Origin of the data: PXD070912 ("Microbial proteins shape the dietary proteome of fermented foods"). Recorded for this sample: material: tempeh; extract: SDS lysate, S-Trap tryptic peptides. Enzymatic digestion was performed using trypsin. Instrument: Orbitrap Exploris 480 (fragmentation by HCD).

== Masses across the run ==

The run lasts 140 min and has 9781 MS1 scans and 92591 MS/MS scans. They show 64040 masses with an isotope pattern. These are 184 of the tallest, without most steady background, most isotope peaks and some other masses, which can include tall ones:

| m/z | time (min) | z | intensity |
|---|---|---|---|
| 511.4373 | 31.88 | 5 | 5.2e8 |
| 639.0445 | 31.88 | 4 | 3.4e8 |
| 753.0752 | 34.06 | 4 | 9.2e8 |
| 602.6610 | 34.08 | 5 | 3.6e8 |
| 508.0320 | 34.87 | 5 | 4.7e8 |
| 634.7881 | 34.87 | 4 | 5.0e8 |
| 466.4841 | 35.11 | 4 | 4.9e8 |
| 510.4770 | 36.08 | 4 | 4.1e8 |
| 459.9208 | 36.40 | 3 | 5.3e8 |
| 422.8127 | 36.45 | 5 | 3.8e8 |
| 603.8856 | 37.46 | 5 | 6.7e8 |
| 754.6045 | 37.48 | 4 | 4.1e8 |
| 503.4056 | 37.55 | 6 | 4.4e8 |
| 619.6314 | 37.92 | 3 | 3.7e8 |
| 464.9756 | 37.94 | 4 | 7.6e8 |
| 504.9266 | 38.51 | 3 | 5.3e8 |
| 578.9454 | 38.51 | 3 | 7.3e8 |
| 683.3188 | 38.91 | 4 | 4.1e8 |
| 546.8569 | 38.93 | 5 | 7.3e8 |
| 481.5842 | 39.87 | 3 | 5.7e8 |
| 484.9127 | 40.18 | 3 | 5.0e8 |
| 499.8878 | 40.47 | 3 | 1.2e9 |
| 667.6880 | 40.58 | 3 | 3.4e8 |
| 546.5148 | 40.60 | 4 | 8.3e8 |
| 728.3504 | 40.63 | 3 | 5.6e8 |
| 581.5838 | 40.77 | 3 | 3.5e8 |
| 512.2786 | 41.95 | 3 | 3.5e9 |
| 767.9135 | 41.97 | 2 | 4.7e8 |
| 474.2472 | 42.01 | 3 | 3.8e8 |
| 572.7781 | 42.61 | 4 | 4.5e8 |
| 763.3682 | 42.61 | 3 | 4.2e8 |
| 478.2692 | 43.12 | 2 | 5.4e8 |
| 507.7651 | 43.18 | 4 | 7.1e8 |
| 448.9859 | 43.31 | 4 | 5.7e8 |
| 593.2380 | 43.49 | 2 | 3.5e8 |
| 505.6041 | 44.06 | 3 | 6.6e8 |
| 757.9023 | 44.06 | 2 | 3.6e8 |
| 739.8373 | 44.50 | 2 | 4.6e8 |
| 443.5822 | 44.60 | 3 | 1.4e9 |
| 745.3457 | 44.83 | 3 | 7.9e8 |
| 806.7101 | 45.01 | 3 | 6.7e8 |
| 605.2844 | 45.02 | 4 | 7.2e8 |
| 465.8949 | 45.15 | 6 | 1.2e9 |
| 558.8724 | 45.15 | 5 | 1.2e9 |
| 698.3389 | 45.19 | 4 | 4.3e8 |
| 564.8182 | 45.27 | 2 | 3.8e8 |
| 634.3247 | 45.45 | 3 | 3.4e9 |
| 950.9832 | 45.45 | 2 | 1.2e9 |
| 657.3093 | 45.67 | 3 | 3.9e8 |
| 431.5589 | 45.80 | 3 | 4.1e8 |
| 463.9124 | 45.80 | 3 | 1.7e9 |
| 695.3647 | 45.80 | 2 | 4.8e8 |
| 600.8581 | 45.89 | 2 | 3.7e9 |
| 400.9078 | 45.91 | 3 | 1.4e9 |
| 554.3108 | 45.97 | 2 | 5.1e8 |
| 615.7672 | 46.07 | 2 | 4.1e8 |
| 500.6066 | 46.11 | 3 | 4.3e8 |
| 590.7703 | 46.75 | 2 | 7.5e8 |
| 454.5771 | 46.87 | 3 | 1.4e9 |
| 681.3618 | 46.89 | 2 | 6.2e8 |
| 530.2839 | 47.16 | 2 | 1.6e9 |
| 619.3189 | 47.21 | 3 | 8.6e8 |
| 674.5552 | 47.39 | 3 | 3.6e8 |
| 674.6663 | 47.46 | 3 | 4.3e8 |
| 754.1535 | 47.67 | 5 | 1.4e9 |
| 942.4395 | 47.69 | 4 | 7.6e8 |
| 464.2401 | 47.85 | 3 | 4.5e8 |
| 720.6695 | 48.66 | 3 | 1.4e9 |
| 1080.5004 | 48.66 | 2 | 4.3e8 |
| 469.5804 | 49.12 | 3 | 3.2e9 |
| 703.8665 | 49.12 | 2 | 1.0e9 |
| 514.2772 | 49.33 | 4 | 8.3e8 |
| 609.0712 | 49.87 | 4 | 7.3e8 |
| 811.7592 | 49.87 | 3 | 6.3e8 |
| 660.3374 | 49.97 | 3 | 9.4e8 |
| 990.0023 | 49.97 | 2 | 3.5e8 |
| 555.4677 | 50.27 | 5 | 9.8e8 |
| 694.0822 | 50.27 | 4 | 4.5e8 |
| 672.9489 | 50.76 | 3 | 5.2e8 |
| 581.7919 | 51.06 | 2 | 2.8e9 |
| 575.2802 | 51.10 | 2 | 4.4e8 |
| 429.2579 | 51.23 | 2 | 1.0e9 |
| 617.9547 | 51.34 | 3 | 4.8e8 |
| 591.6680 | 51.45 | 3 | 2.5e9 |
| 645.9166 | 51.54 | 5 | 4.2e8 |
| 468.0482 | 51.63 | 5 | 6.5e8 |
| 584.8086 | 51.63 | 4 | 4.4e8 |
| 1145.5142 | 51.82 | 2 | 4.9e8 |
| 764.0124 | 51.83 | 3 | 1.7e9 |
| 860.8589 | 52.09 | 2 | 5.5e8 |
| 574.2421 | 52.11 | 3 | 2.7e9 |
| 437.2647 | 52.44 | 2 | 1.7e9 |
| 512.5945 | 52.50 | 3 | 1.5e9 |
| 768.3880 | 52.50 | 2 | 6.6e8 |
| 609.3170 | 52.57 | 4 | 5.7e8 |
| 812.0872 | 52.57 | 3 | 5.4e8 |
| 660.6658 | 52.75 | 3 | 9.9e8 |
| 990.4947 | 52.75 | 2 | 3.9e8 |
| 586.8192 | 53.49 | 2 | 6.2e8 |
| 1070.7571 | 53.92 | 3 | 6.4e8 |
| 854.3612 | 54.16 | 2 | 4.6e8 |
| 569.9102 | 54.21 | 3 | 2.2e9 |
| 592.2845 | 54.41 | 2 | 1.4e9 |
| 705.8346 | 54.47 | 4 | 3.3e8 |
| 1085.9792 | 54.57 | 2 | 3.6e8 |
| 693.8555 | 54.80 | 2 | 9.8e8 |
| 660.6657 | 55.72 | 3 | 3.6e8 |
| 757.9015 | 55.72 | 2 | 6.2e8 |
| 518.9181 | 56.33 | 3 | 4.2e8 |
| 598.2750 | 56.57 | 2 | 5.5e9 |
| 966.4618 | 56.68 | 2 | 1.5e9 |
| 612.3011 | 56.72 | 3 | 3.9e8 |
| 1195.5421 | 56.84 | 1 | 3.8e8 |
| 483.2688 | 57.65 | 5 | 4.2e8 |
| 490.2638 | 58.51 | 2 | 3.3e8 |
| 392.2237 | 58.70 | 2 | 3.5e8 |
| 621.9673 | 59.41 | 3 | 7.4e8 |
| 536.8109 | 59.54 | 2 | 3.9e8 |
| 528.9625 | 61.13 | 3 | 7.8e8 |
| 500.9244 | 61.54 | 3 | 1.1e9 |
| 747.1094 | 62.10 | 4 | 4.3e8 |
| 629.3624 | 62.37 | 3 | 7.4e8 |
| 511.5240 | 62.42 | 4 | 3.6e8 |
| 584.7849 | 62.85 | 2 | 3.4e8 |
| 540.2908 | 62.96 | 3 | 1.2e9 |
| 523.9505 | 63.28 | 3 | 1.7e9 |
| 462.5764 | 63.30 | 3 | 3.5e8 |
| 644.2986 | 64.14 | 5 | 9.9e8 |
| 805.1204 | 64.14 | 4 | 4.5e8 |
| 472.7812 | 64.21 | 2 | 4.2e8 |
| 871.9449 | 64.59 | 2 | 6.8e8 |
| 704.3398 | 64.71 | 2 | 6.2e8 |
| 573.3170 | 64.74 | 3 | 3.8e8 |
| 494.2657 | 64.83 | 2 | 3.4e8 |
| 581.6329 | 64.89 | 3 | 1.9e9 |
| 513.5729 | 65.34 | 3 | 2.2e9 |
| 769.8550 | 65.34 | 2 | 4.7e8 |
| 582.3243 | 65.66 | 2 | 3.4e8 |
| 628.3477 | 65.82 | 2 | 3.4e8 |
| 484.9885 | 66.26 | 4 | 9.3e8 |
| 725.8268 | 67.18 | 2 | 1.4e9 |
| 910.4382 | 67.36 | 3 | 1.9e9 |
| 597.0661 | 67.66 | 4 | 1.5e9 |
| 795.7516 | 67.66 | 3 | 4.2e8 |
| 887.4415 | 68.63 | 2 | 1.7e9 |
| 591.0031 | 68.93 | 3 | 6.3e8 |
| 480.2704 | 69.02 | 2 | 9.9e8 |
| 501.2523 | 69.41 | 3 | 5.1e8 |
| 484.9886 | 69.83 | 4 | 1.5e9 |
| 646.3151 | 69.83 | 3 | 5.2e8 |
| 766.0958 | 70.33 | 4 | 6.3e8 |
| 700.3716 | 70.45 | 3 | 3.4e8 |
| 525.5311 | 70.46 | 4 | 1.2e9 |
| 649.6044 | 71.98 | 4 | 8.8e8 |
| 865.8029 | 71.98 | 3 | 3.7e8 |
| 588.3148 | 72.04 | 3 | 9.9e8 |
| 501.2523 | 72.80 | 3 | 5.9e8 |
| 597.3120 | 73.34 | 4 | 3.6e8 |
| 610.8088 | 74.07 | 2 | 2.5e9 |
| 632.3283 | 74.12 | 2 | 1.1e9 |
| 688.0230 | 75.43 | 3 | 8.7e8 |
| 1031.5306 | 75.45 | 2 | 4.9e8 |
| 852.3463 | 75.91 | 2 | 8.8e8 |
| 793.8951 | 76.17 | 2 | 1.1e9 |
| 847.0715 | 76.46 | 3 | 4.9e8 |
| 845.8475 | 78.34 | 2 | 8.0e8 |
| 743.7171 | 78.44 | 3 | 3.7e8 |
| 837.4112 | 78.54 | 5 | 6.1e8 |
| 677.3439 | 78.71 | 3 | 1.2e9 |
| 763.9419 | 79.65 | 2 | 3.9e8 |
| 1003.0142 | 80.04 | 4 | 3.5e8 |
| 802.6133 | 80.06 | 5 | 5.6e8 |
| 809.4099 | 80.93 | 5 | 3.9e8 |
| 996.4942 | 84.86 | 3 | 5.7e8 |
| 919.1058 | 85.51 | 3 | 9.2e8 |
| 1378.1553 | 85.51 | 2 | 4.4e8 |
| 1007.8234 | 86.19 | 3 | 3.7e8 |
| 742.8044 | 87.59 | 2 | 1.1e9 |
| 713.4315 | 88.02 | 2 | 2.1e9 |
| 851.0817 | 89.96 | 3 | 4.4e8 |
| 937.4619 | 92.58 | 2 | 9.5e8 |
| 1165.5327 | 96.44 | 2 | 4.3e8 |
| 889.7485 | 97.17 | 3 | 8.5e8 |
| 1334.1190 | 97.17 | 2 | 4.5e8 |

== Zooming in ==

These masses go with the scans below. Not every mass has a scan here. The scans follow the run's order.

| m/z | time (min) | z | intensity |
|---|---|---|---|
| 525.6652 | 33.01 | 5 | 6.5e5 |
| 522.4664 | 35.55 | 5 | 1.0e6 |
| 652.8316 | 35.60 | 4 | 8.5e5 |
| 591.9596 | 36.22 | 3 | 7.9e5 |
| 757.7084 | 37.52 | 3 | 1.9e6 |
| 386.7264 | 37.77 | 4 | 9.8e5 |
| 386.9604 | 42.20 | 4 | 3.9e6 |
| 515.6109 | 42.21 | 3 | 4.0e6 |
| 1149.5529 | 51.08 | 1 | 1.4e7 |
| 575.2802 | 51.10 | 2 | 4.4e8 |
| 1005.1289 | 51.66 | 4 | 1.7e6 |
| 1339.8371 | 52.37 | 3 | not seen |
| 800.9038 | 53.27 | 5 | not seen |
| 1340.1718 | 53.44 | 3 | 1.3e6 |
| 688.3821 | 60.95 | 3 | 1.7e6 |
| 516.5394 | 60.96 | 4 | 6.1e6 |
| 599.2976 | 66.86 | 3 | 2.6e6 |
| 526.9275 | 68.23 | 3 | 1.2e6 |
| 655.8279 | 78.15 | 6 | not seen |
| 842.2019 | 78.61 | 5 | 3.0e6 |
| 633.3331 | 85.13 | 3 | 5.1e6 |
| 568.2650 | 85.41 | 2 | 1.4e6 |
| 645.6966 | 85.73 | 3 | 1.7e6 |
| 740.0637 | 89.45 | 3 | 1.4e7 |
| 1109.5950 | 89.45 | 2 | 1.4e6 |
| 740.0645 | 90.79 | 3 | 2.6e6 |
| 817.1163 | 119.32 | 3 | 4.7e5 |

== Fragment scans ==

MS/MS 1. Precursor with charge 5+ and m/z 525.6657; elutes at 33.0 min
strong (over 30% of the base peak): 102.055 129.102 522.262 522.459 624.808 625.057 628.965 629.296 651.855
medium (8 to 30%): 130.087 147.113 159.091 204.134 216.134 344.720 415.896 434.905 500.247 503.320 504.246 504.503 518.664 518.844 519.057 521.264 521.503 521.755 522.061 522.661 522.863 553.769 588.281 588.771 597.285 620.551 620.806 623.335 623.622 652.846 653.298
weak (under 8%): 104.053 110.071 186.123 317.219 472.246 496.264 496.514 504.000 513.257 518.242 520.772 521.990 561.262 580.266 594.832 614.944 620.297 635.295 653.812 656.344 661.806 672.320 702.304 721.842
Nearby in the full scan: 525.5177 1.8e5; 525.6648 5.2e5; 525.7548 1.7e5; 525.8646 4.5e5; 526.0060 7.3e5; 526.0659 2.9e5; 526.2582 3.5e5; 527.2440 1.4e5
Annotated peaks: 147.11 y1 +K; 204.13 y2 +G; 317.22 y3 +I; 503.32 y5 +SV; 344.72 y7++ +GK; 594.83 y12++; 415.90 y13+++ +G; 651.86 y14++ +G; 434.91 y14+++; 553.77 b10++; 597.29 b11++ +S; 661.81 b12++ +E; 129.10 y1-H2O; 130.09 y1-NH3; 186.12 y2-H2O; 588.28 b11-H2O++; 588.77 b11-NH3++; 653.30 b12-NH3++; 522.06 precursor-H2O^5; 522.26 precursor-NH3^5; 102.06 immonium E; 104.05 immonium M; 522.46 precursor-NH3^5 iso1; 522.66 precursor-NH3^5 iso2; 522.86 precursor-NH3^5 iso3
Peptide: KPFKNTM[+15.9949]GGESEGGGGKEEGKSVIGK
Confidence: 0.90

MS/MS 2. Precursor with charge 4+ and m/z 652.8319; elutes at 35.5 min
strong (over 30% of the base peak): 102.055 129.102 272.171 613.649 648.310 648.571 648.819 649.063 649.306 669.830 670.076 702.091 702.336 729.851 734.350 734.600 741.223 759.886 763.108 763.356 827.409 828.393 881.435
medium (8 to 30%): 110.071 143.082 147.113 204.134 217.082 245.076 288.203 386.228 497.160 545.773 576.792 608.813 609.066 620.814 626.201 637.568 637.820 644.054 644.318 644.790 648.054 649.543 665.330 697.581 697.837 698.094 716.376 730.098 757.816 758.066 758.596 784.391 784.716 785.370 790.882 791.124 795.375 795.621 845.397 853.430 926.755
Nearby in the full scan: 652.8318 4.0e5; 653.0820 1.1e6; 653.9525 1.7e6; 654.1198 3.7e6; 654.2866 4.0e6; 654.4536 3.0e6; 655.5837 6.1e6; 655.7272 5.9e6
Compared with scan 1, this peptide measures about 15.99 Da lighter. Recurring here: that scan's y1 and y2. Shifted by that mass, divided by the ion's charge: that scan's b10++ to 545.77.
Annotated peaks: 147.11 y1 +K; 204.13 y2 +G; 716.38 y15++; 759.89 y16++ +S; 881.44 y19++ +GGE; 665.33 y21+++ +TM; 827.41 y25+++; 545.77 b10++; 129.10 y1-H2O; 648.57 precursor-NH3++++; 102.06 immonium E; 648.82 precursor-NH3++++ iso1; 649.06 precursor-NH3++++ iso2
Peptide: KPFKNTMGGESEGGGGKEEGKSVIGK
Confidence: 0.90

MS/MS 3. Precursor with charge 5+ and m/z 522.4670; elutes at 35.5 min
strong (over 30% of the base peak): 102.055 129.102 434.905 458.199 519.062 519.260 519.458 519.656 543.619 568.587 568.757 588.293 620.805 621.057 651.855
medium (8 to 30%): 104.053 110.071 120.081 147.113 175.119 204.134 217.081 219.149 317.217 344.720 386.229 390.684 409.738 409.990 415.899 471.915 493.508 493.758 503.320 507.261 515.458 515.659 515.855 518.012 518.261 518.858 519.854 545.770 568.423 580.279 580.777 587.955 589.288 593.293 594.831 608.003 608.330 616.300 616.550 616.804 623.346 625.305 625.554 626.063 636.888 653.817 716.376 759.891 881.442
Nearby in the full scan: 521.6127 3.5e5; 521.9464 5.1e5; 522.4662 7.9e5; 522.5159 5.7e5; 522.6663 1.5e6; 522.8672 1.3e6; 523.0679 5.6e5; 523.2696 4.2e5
Same neutral mass as scan 2, at another charge and at about the same time. The peaks in common include scan 2's b10++, y1, y2, y15++, y16++ and y19++.
Annotated peaks: 147.11 y1 +K; 204.13 y2 +G; 317.22 y3 +I; 503.32 y5 +SV; 344.72 y7++ +GK; 594.83 y12++; 623.35 y13++ +G; 415.90 y13+++; 651.86 y14++ +G; 434.91 y14+++; 716.38 y15++ +E; 759.89 y16++ +S; 881.44 y19++ +GGE; 587.96 y19+++; 545.77 b10++; 589.29 b11++ +S; 653.82 b12++ +E; 129.10 y1-H2O; 580.28 b11-H2O++; 580.78 b11-NH3++; 518.86 precursor-H2O^5; 519.06 precursor-NH3^5; 102.06 immonium E; 104.05 immonium M; 120.08 immonium F; 519.26 precursor-NH3^5 iso1; 519.46 precursor-NH3^5 iso2; 519.66 precursor-NH3^5 iso3; 588.29 y19+++ iso1
Peptide: KPFKNTMGGESEGGGGKEEGKSVIGK
Confidence: 0.90

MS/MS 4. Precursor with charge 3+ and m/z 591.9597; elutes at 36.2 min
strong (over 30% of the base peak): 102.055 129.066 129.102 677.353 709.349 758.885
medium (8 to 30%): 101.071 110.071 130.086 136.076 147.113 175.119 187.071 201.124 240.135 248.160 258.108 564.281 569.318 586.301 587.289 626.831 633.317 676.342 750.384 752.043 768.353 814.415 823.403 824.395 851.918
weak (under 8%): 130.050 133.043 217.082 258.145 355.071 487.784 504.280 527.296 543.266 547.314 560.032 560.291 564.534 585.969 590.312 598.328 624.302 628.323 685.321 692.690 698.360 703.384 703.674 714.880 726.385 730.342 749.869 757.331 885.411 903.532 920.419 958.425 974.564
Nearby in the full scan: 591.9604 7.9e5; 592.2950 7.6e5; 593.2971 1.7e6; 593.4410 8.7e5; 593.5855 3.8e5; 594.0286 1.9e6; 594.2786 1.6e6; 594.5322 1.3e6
Annotated peaks: 147.11 y1 +K; 248.16 y2 +T; 903.53 y8; 974.56 y9 +A; 487.78 y9++; 569.32 y10++ +Y; 626.83 y11++ +D; 677.35 y12++ +T; 758.89 y13++ +Y; 823.40 y14++ +E; 851.92 y15++ +G; 129.07 b2 +AG; 258.11 b3 +E; 129.10 y1-H2O; 130.09 y1-NH3; 101.07 a2; 102.06 immonium E; 136.08 immonium Y
Peptide: AGEYTDYAAQKAKETK
Confidence: 0.99

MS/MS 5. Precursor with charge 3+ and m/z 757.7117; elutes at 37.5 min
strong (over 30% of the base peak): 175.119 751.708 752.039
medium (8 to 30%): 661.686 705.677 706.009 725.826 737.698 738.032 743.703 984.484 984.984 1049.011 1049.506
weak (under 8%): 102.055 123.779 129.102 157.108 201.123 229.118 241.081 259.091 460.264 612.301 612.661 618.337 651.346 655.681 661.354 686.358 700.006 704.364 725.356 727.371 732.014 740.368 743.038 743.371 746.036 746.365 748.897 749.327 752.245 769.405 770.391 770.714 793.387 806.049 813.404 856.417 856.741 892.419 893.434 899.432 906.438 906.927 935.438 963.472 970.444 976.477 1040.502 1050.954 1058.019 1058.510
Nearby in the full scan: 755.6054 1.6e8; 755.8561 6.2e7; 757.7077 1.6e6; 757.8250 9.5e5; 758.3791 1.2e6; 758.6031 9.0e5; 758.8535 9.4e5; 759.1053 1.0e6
Annotated peaks: 175.12 y1 +R; 460.26 y3 +RE; 686.36 y5 +PE; 651.35 y10++; 618.34 y15+++; 661.35 y16+++ +E; 704.36 y17+++ +E; 970.44 b8; 612.30 b10++ +PR; 793.39 b13++ +PQH; 906.44 b15++ +PE; 984.48 b16++ +R; 1049.01 b17++ +E; 157.11 y1-H2O; 769.41 y12-NH3++; 1040.50 b17-NH3++; 751.71 precursor-H2O+++; 752.04 precursor-NH3+++; 241.08 int(EE-H2O); 259.09 int(EE); 102.06 immonium E; 661.69 y16+++ iso1; 984.98 b16++ iso1; 1049.51 b17++ iso1
Peptide: C[+57.0215]EEGQIPRPRPQHPERER
Confidence: 0.40

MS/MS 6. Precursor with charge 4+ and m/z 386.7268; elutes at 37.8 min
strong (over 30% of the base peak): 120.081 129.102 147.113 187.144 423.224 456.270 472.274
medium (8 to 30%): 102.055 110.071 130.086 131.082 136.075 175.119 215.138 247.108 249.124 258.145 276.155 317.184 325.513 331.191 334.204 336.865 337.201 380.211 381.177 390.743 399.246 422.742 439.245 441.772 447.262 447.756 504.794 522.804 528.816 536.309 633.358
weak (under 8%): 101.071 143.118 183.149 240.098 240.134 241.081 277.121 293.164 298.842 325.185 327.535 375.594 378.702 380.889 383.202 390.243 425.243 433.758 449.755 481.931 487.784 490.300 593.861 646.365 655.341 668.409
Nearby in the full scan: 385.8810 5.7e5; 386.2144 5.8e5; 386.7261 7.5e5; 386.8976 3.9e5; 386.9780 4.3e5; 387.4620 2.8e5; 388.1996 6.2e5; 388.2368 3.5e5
Annotated peaks: 147.11 y1 +K; 276.16 y2 +E; 423.22 y3 +F; 536.31 y4 +L; 633.36 y5 +P; 317.18 y5++; 129.10 b2++ +KK; 399.25 b7++; 456.27 b8++ +N; 504.79 b9++ +P; 336.87 b9+++; 130.09 y1-NH3; 258.15 y2-H2O; 390.24 b7-H2O++; 447.26 b8-H2O++; 447.76 b8-NH3++; 249.12 int(FE-CO); 277.12 int(FE); 325.19 int(NPL); 655.34 int(PEKVSN); 102.06 immonium E; 120.08 immonium F
Peptide: KKPEKVSNPLFEK
Confidence: 0.99

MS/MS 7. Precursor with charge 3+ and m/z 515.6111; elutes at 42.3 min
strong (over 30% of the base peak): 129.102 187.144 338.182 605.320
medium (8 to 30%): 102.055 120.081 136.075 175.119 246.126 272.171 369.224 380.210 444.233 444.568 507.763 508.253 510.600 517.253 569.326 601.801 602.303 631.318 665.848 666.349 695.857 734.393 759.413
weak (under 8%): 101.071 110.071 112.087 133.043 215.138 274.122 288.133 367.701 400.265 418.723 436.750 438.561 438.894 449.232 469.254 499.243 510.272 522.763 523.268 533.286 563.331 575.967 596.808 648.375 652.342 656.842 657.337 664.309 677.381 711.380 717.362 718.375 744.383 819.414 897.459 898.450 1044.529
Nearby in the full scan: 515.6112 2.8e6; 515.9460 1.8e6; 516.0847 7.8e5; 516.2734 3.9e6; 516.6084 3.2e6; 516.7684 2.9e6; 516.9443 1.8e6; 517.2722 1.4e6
Annotated peaks: 175.12 y1 +R; 272.17 y2 +P; 400.27 y3 +K; 563.33 y4 +Y; 677.38 y5 +N; 734.39 y6 +G; 367.70 y6++; 897.46 y7 +Y; 449.23 y7++; 1044.53 y8 +F; 522.76 y8++; 601.80 y10++ +GT; 665.85 y11++ +K; 444.23 y11+++; 215.14 b2 +TL; 648.38 b6; 717.36 y6-NH3; 656.84 y11-H2O++; 657.34 y11-NH3++; 187.14 a2; 112.09 immonium R-NH3; 120.08 immonium F; 136.08 immonium Y; 444.57 y11+++ iso1; 523.27 y8++ iso1; 602.30 y10++ iso1; 666.35 y11++ iso1
Peptide: TLKGTFYGNYKPR
Confidence: 0.99

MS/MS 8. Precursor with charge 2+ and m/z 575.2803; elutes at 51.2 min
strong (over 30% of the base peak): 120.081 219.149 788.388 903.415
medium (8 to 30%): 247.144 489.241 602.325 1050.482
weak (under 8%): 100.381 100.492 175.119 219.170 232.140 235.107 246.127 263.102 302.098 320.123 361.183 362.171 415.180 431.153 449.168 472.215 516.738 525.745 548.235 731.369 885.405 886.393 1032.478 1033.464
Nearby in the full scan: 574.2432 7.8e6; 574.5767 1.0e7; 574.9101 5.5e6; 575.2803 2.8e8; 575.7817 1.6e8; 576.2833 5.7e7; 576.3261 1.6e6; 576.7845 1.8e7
Annotated peaks: 175.12 y1 +R; 232.14 y2 +G; 361.18 y3 +E; 489.24 y4 +Q; 602.33 y5 +L; 731.37 y6 +E; 788.39 y7 +G; 903.42 y8 +D; 1050.48 y9 +F; 525.75 y9++; 247.14 b2 +VF; 362.17 b3 +D; 548.24 b5 +GE; 472.22 y4-NH3; 885.41 y8-H2O; 886.39 y8-NH3; 1032.48 y9-H2O; 1033.46 y9-NH3; 516.74 y9-H2O++; 219.15 a2; 235.11 int(FD-CO); 263.10 int(FD); 302.10 int(DGE); 320.12 int(FDG); 415.18 int(DGEL); 449.17 int(FDGE); 120.08 immonium F
Peptide: VFDGELQEGR
Confidence: 0.99

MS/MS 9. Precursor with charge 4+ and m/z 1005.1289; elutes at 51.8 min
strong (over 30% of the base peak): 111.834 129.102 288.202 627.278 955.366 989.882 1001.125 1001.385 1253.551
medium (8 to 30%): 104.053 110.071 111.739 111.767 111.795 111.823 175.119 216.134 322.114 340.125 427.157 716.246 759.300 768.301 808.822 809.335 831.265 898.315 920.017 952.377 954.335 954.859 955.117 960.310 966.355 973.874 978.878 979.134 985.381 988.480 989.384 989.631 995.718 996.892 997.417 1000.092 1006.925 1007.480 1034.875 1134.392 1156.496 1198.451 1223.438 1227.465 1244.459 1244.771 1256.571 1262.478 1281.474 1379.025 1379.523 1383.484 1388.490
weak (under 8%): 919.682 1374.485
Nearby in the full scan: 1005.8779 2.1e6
Annotated peaks: 175.12 y1 +R; 288.20 y2 +I; 1156.50 y9; 1253.55 y10 +P; 627.28 y10++; 340.13 b3 +SDH; 427.16 b4 +S; 716.25 b7 +SSD; 960.31 b9 +DE; 1262.48 b12 +SSK; 322.11 b3-H2O; 1244.46 b12-H2O; 104.05 immonium M; 110.07 immonium H
Peptide: SDHSSSDDESSKPC[+57.0215]C[+57.0215]DLC[+57.0215]M[+15.9949]C[+57.0215]TASMPPQC[+57.0215]HC[+57.0215]ADIR
Confidence: 0.55
Lower-ranked matches: SDHSSSDDESSKPC[+57.0215]C[+57.0215]DLC[+57.0215]MC[+57.0215]TASM[+15.9949]PPQC[+57.0215]HC[+57.0215]ADIR (prob. 0.35)

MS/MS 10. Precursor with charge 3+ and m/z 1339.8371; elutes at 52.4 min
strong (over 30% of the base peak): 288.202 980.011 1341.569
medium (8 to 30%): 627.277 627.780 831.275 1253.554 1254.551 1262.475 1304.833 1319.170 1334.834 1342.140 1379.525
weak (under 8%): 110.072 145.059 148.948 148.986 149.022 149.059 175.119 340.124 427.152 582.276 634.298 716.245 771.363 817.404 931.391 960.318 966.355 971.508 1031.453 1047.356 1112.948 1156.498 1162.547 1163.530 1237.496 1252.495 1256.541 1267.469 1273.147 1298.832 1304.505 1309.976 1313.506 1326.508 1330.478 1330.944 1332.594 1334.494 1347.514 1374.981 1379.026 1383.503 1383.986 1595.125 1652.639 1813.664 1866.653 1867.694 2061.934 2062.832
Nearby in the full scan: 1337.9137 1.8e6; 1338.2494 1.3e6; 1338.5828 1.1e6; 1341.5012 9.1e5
Annotated peaks: 175.12 y1 +R; 288.20 y2 +I; 634.30 y5 +C[+57.0215]AD; 771.36 y6 +H; 931.39 y7 +C[+57.0215]; 1156.50 y9 +PQ; 1253.55 y10 +P; 627.28 y10++; 340.12 b3 +SDH; 427.15 b4 +S; 716.25 b7 +SSD; 831.28 b8 +D; 960.32 b9 +E; 1047.36 b10 +S; 1262.48 b12 +SK; 110.07 immonium H; 627.78 y10++ iso1; 1254.55 y10 iso1
Peptide: SDHSSSDDESSKPC[+57.0215]C[+57.0215]DLC[+57.0215]M[+15.9949]C[+57.0215]TASMPPQC[+57.0215]HC[+57.0215]ADIR
Confidence: 0.50
Lower-ranked matches: SDHSSSDDESSKPC[+57.0215]C[+57.0215]DLC[+57.0215]MC[+57.0215]TASM[+15.9949]PPQC[+57.0215]HC[+57.0215]ADIR (prob. 0.40)

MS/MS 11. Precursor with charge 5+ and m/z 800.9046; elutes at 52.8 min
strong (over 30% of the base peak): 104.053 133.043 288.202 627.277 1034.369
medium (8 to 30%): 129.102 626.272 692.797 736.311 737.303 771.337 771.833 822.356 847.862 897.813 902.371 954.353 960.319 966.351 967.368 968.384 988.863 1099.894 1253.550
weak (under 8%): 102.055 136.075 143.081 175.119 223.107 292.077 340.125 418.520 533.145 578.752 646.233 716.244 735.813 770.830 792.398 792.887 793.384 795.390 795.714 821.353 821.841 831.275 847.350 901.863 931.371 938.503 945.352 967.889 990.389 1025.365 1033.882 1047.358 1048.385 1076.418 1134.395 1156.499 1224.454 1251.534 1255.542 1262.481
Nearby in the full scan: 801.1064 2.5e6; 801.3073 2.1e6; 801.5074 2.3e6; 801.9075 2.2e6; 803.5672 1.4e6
Annotated peaks: -
Peptide: not identified

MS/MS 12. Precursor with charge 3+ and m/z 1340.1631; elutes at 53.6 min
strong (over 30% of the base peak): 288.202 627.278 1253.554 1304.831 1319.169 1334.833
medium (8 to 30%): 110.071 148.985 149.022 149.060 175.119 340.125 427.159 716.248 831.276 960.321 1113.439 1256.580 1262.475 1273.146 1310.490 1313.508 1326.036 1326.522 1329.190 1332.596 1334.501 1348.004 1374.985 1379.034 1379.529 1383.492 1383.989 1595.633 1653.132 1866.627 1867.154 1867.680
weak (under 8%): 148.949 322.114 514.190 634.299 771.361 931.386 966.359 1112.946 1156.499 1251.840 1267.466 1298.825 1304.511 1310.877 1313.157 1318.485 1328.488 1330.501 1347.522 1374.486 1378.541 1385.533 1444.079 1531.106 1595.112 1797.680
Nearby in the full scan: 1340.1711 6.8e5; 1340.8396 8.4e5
Annotated peaks: -
Peptide: not identified

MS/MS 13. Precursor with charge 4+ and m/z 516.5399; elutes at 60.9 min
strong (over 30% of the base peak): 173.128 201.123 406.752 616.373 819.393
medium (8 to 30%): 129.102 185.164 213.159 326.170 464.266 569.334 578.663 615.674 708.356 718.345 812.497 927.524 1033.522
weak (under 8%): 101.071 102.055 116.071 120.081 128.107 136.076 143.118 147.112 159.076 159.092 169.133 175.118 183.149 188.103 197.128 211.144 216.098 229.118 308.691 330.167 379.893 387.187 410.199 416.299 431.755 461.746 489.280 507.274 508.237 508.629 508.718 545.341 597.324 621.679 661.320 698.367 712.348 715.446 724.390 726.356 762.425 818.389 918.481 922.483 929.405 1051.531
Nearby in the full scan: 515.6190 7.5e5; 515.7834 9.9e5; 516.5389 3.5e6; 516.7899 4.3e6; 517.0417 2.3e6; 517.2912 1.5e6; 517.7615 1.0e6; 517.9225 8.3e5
Annotated peaks: 175.12 y1 +R; 416.30 y3 +KL; 545.34 y4 +E; 616.37 y5 +A; 308.69 y5++; 715.45 y6 +V; 812.50 y7 +P; 406.75 y7++; 927.52 y8 +D; 464.27 y8++; 569.33 y10++ +PL; 379.89 y10+++; 698.37 y12++ +EE; 762.43 y13++ +K; 578.66 y15+++ +PI; 621.68 y16+++ +E; 201.12 b2 +TV; 330.17 b3 +E; 724.39 b13++; 173.13 a2; 169.13 int(PV-CO); 183.15 int(PI-CO); 197.13 int(PV); 211.14 int(PI); 229.12 int(VE); 326.17 int(VEP); 387.19 int(KEE); 597.32 int(PIKEE); 102.06 immonium E
Peptide: TVEPIKEEPLDPVAEKLR
Confidence: 0.99

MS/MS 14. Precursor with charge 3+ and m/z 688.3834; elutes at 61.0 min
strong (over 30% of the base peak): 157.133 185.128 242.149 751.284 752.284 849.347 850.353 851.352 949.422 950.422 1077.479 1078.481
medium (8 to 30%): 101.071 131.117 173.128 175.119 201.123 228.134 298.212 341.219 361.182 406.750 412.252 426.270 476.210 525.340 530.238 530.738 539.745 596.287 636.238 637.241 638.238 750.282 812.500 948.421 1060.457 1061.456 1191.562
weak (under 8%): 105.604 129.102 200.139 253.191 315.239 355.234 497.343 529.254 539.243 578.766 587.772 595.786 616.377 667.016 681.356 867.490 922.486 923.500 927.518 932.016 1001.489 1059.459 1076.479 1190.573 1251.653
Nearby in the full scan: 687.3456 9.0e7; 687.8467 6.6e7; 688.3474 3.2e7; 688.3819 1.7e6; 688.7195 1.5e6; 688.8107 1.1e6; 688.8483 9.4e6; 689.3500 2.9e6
Same neutral mass as scan 13, in a different charge state and at about the same time. Recurring here: scan 13's b2, y1, y5, y7, y7++ and y8.
Annotated peaks: 175.12 y1 +R; 616.38 y5; 812.50 y7 +PV; 406.75 y7++; 927.52 y8 +D; 867.49 y15++; 932.02 y16++ +E; 201.12 b2 +TV; 1251.65 b11; 200.14 y3-NH3++; 923.50 y16-NH3++; 173.13 a2
Peptide: TVEPIKEEPLDPVAEKLR
Confidence: 0.90

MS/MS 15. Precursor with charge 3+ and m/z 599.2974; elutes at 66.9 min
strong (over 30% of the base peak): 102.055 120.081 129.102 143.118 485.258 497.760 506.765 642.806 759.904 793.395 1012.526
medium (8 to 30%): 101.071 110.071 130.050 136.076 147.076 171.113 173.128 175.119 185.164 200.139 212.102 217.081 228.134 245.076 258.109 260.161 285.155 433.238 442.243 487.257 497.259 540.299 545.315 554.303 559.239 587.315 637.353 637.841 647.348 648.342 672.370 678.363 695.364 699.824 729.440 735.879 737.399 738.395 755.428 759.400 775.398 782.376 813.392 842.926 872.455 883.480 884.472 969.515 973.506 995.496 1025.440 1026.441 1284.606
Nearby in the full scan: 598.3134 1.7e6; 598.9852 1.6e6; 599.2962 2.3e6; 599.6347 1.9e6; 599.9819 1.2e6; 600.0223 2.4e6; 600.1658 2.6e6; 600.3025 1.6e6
Annotated peaks: 147.08 y1 +Q; 260.16 y2 +I; 648.34 y5 +MEK; 1284.61 y10; 642.81 y10++; 699.82 y11++ +N; 813.39 y13++ +NL; 171.11 b2 +GI; 285.16 b3 +N; 130.05 y1-NH3; 143.12 a2; 101.07 immonium Q; 102.06 immonium E; 110.07 immonium H
Peptide: GINLNPC[+57.0215]EHIMEKIQ
Confidence: 0.99

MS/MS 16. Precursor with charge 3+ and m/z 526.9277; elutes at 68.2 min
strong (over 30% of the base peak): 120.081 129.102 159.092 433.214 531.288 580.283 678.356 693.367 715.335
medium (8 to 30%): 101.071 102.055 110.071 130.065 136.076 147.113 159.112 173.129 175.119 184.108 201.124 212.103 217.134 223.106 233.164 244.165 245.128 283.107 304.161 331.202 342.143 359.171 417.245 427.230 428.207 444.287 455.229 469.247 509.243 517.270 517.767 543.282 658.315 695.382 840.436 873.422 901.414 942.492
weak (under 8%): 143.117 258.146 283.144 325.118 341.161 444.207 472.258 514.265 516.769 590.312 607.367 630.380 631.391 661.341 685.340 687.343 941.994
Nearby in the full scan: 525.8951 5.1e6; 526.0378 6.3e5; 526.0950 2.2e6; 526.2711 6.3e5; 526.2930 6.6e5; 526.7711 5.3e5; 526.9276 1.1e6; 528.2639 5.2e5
Annotated peaks: 175.12 y1 +R; 304.16 y2 +E; 417.25 y3 +I; 531.29 y4 +N; 678.36 y5 +F; 543.28 b5; 658.32 b6 +D; 715.34 b7 +G; 901.41 b8 +W; 514.27 y4-NH3; 687.34 a7; 873.42 a8; 102.06 immonium E; 120.08 immonium F; 159.09 immonium W
Peptide: ARDTVDGWFNIER
Confidence: 0.99

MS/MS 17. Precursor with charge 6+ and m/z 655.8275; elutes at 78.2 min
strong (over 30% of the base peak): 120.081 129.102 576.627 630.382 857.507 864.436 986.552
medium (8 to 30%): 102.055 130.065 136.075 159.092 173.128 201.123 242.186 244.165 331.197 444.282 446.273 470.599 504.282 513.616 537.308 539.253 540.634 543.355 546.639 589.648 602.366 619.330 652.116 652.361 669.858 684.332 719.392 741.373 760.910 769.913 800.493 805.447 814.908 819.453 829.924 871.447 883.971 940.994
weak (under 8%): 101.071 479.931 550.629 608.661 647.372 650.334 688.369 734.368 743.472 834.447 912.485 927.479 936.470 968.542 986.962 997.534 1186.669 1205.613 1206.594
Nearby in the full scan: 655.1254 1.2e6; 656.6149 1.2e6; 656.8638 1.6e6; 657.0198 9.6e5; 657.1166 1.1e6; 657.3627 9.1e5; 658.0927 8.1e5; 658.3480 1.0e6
Annotated peaks: 446.27 y4; 602.37 y6 +GV; 1205.61 y11; 829.92 y15++; 741.37 b14++; 814.91 b15++ +F; 871.45 b16++ +I; 101.07 immonium Q; 102.06 immonium E; 120.08 immonium F; 159.09 immonium W
Peptide: NALKPDNRIESEGGFIETWNPNNKPFQC[+57.0215]AGVALSR
Confidence: 0.60

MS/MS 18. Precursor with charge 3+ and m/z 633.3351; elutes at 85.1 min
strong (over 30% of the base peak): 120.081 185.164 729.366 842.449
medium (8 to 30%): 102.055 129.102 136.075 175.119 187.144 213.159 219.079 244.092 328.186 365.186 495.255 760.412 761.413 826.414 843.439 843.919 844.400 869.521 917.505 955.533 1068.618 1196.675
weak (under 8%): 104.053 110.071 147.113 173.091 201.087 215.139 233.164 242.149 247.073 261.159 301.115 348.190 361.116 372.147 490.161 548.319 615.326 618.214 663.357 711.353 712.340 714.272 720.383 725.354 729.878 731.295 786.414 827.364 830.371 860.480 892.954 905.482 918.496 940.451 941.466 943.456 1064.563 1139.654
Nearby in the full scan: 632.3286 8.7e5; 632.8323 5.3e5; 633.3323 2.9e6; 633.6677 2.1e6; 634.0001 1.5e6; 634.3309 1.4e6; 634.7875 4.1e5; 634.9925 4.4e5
Annotated peaks: 147.11 y1 +K; 348.19 y3 +NS; 495.26 y4 +F; 729.37 y6 +PH; 365.19 y6++; 842.45 y7 +L; 955.53 y8 +L; 1068.62 y9 +L; 1139.65 y10 +A; 1196.68 y11 +G; 663.36 y12++ +E; 720.38 y13++ +N; 892.95 y16++ +VDM; 213.16 b2 +IV; 328.19 b3 +D; 830.37 b8; 943.46 b9 +L; 129.10 y1-H2O; 711.35 y6-H2O; 712.34 y6-NH3; 185.16 a2; 219.08 int(DM-CO); 242.15 int(GAL); 244.09 int(NE); 247.07 int(DM); 301.12 int(NEG); 361.12 int(DMN); 372.15 int(NEGA); 490.16 int(DMNE); 102.06 immonium E; 104.05 immonium M; 110.07 immonium H; 120.08 immonium F
Peptide: IVDMNEGALLLPHFNSK
Confidence: 0.99

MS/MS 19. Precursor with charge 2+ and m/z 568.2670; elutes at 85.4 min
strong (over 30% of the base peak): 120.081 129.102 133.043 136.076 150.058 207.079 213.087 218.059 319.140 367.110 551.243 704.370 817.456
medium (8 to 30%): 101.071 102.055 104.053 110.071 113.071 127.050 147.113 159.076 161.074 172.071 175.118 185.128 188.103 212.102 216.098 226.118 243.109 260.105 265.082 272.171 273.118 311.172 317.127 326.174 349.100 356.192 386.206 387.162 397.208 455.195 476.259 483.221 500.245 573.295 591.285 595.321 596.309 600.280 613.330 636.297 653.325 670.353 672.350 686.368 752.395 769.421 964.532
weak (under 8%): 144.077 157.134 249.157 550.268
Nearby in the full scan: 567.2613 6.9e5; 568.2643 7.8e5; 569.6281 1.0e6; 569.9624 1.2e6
Annotated peaks: 150.06 y1 +M; 207.08 y2 +G; 367.11 y3 +C[+57.0215]; 216.10 b2 +NT; 273.12 b3 +G; 387.16 b4 +N; 500.25 b5 +L; 613.33 b6 +L; 670.35 b7 +G; 769.42 b8 +V; 349.10 y3-H2O; 483.22 b5-NH3; 595.32 b6-H2O; 596.31 b6-NH3; 653.33 b7-NH3; 752.40 b8-NH3; 188.10 a2; 317.13 int(GVC[+57.0215]); 386.21 int(TGNL); 104.05 immonium M; 133.04 immonium C(cam)
Peptide: NTGNLLGVC[+57.0215]GM
Confidence: 0.99

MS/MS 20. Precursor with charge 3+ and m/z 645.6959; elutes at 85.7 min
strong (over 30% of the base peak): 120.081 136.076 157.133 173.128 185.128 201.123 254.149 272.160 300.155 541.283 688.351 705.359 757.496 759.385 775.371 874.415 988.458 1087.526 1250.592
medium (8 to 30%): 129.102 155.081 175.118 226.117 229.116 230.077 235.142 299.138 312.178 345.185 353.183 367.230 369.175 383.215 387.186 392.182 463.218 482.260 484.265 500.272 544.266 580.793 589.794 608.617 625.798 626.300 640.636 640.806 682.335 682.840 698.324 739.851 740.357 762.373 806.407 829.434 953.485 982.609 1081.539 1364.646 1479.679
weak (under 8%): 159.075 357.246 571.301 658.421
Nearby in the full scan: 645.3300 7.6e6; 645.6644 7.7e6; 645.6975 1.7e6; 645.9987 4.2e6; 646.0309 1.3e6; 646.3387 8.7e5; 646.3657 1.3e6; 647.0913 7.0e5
Annotated peaks: 705.36 y6; 353.18 y6++; 806.41 y7 +T; 953.49 y8 +F; 1081.54 y10 +GA; 589.79 y11++ +P; 658.42 b6; 757.50 b7 +V; 982.61 b10 +PGA; 129.10 y1-H2O; 580.79 y11-H2O++; 829.43 b16-H2O++; 120.08 immonium F
Peptide: KVIIFGVPGAFTPTC[+57.0215]SLK
Confidence: 0.90
Looks chimeric with: LASLADLYVNDAFGTAHR, 3+, precursor 645.33. Ions: 175.12 y1; 185.13 b2; 272.16 b3; 312.18 y2; 383.22 y3; 484.27 y4; 541.28 y5; 688.35 y6; 759.39 y7; 874.42 y8; 988.46 y9; 1087.53 y10; 1250.59 y11

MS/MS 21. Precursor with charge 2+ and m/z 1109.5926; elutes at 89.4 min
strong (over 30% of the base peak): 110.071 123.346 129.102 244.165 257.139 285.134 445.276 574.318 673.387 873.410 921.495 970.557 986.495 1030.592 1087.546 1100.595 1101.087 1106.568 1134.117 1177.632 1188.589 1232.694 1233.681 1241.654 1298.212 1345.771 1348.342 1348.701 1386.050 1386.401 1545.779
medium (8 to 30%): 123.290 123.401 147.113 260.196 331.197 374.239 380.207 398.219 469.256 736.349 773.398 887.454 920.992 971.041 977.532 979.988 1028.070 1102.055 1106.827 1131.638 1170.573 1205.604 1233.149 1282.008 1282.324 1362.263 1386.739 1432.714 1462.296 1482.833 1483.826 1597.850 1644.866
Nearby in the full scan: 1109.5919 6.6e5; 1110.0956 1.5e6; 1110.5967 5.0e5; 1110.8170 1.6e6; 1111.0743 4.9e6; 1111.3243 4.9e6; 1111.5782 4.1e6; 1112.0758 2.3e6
Annotated peaks: 147.11 y1 +K; 260.20 y2 +L; 374.24 y3 +N; 445.28 y4 +A; 574.32 y5 +E; 673.39 y6 +V; 1030.59 y9 +PFI; 1131.64 y10 +T; 1232.69 y11 +T; 1345.77 y12 +I; 1482.83 y13 +H; 1597.85 y14 +D; 920.99 y17++ +GSV; 977.53 y18++ +I; 1028.07 y19++ +T; 736.35 b7; 873.41 b8 +H; 986.50 b9 +I; 1087.55 b10 +T; 1188.59 b11 +T; 1432.71 b13 +PF; 1545.78 b14 +I; 773.40 b14++; 1644.87 b15 +V; 887.45 b16++ +E; 979.99 b18++ +AN; 129.10 y1-H2O; 1170.57 b11-H2O; 1100.60 precursor-H2O++; 1101.09 precursor-NH3++; 110.07 immonium H; 921.50 y17++ iso1; 1483.83 y13 iso1
Peptide: YTIGSVDHITTPFIVEANLK
Confidence: 0.99

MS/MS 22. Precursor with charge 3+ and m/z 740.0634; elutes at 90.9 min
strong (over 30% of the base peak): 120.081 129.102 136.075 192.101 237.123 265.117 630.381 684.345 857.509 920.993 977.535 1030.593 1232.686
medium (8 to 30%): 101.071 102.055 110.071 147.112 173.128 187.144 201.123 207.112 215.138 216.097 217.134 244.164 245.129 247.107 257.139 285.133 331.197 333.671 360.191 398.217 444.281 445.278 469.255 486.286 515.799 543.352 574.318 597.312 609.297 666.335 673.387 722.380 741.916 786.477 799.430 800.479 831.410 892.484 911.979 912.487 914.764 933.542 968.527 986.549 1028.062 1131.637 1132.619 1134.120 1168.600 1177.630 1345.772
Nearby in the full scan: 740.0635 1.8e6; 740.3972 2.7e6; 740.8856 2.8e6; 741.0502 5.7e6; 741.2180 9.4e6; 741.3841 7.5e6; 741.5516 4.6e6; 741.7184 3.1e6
Same neutral mass as scan 21, at another charge. The peaks in common include scan 21's y6, y9, y10, y11, y12, y17++, y18++ and y19++.
Annotated peaks: 147.11 y1 +K; 445.28 y4 +ANL; 574.32 y5 +E; 673.39 y6 +V; 786.48 y7 +I; 933.54 y8 +F; 1030.59 y9 +P; 515.80 y9++; 1131.64 y10 +T; 1232.69 y11 +T; 1345.77 y12 +I; 741.92 y13++ +H; 799.43 y14++ +D; 892.48 y16++ +SV; 920.99 y17++ +G; 977.54 y18++ +I; 1028.06 y19++ +T; 265.12 b2 +YT; 129.10 y1-H2O; 911.98 y17-H2O++; 912.49 y17-NH3++; 968.53 y18-H2O++; 247.11 b2-H2O; 360.19 b3-H2O; 237.12 a2; 187.14 int(TI-CO); 215.14 int(TI); 217.13 int(PF-CO); 245.13 int(PF); 102.06 immonium E; 110.07 immonium H; 120.08 immonium F; 136.08 immonium Y
Peptide: YTIGSVDHITTPFIVEANLK
Confidence: 0.99
Looks chimeric with: HFLAQSFNTNEDIAEKLQSPDDERKQIVTVEGGLSVISPK, 6+, precursor 740.88. Ions: 244.16 y2; 285.13 b2; 331.20 y3; 398.22 b3; 444.28 y4; 469.26 b4; 543.35 y5; 597.31 b5; 630.38 y6; 684.35 b6; 831.41 b7; 857.51 y9; 986.55 y10

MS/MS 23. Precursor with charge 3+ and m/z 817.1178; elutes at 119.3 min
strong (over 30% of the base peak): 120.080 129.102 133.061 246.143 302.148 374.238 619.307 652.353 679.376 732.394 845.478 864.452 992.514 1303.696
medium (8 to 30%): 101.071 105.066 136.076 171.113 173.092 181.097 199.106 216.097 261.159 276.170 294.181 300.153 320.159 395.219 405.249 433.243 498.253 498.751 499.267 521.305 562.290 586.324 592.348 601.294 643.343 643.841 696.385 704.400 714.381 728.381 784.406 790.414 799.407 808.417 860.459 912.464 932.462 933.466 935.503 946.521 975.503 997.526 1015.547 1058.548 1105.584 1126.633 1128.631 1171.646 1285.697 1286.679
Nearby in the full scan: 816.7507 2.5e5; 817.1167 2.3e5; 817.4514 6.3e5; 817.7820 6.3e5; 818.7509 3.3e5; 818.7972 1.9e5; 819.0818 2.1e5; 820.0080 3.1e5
Annotated peaks: 133.06 y1 +N; 246.14 y2 +I; 374.24 y3 +K; 521.31 y4 +F; 261.16 y4++; 592.35 y5 +A; 679.38 y6 +S; 864.45 y8 +GQ; 935.50 y9 +A; 992.51 y10 +G; 1105.58 y11 +L; 1303.70 y13 +PT; 652.35 y13++; 173.09 b2 +AT; 320.16 b3 +F; 433.24 b4 +L; 562.29 b5 +E; 619.31 b6 +G; 732.39 b7 +I; 845.48 b8 +I; 946.52 b9 +T; 790.41 y7-NH3; 395.22 y7-H2O++; 1285.70 y13-H2O; 1286.68 y13-NH3; 643.34 y13-H2O++; 643.84 y13-NH3++; 302.15 b3-H2O; 601.29 b6-H2O; 714.38 b7-H2O; 1015.55 b10-H2O; 1128.63 b11-H2O; 405.25 a4; 704.40 a7; 171.11 int(GI); 181.10 int(PT-H2O); 199.11 int(PT); 216.10 int(QS); 276.17 int(FK); 300.15 int(LEG); 101.07 immonium Q; 120.08 immonium F
Peptide: ATFLEGIITSLPTLGAGQSAFKIN
Confidence: 0.99

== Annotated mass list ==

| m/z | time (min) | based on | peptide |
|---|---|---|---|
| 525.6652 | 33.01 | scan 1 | KPFKNTM[+15.9949]GGESEGGGGKEEGKSVIGK |
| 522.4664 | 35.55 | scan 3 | KPFKNTMGGESEGGGGKEEGKSVIGK |
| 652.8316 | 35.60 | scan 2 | KPFKNTMGGESEGGGGKEEGKSVIGK |
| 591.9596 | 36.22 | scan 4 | AGEYTDYAAQKAKETK |
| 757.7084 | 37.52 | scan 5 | C[+57.0215]EEGQIPRPRPQHPERER (only a guess) |
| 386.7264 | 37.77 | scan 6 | KKPEKVSNPLFEK |
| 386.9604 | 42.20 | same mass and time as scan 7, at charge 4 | TLKGTFYGNYKPR |
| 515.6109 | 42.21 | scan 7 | TLKGTFYGNYKPR |
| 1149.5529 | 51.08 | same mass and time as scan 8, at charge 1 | VFDGELQEGR |
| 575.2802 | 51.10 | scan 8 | VFDGELQEGR |
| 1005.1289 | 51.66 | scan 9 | SDHSSSDDESSKPC[+57.0215]C[+57.0215]DLC[+57.0215]M[+15.9949]C[+57.0215]TASMPPQC[+57.0215]HC[+57.0215]ADIR (site uncertain) |
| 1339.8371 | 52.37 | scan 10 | SDHSSSDDESSKPC[+57.0215]C[+57.0215]DLC[+57.0215]M[+15.9949]C[+57.0215]TASMPPQC[+57.0215]HC[+57.0215]ADIR (site uncertain) |
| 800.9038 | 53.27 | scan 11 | unassigned |
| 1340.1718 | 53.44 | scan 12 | unassigned |
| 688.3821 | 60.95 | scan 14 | TVEPIKEEPLDPVAEKLR |
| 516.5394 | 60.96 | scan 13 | TVEPIKEEPLDPVAEKLR |
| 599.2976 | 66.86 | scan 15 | GINLNPC[+57.0215]EHIMEKIQ |
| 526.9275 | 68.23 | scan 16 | ARDTVDGWFNIER |
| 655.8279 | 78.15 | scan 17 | NALKPDNRIESEGGFIETWNPNNKPFQC[+57.0215]AGVALSR (uncertain) |
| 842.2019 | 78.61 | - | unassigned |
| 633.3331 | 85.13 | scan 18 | IVDMNEGALLLPHFNSK |
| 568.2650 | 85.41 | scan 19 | NTGNLLGVC[+57.0215]GM |
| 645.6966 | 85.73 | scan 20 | KVIIFGVPGAFTPTC[+57.0215]SLK |
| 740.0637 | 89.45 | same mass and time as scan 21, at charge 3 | YTIGSVDHITTPFIVEANLK |
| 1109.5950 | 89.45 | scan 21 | YTIGSVDHITTPFIVEANLK |
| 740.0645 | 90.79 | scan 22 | YTIGSVDHITTPFIVEANLK |
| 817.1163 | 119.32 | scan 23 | ATFLEGIITSLPTLGAGQSAFKIN |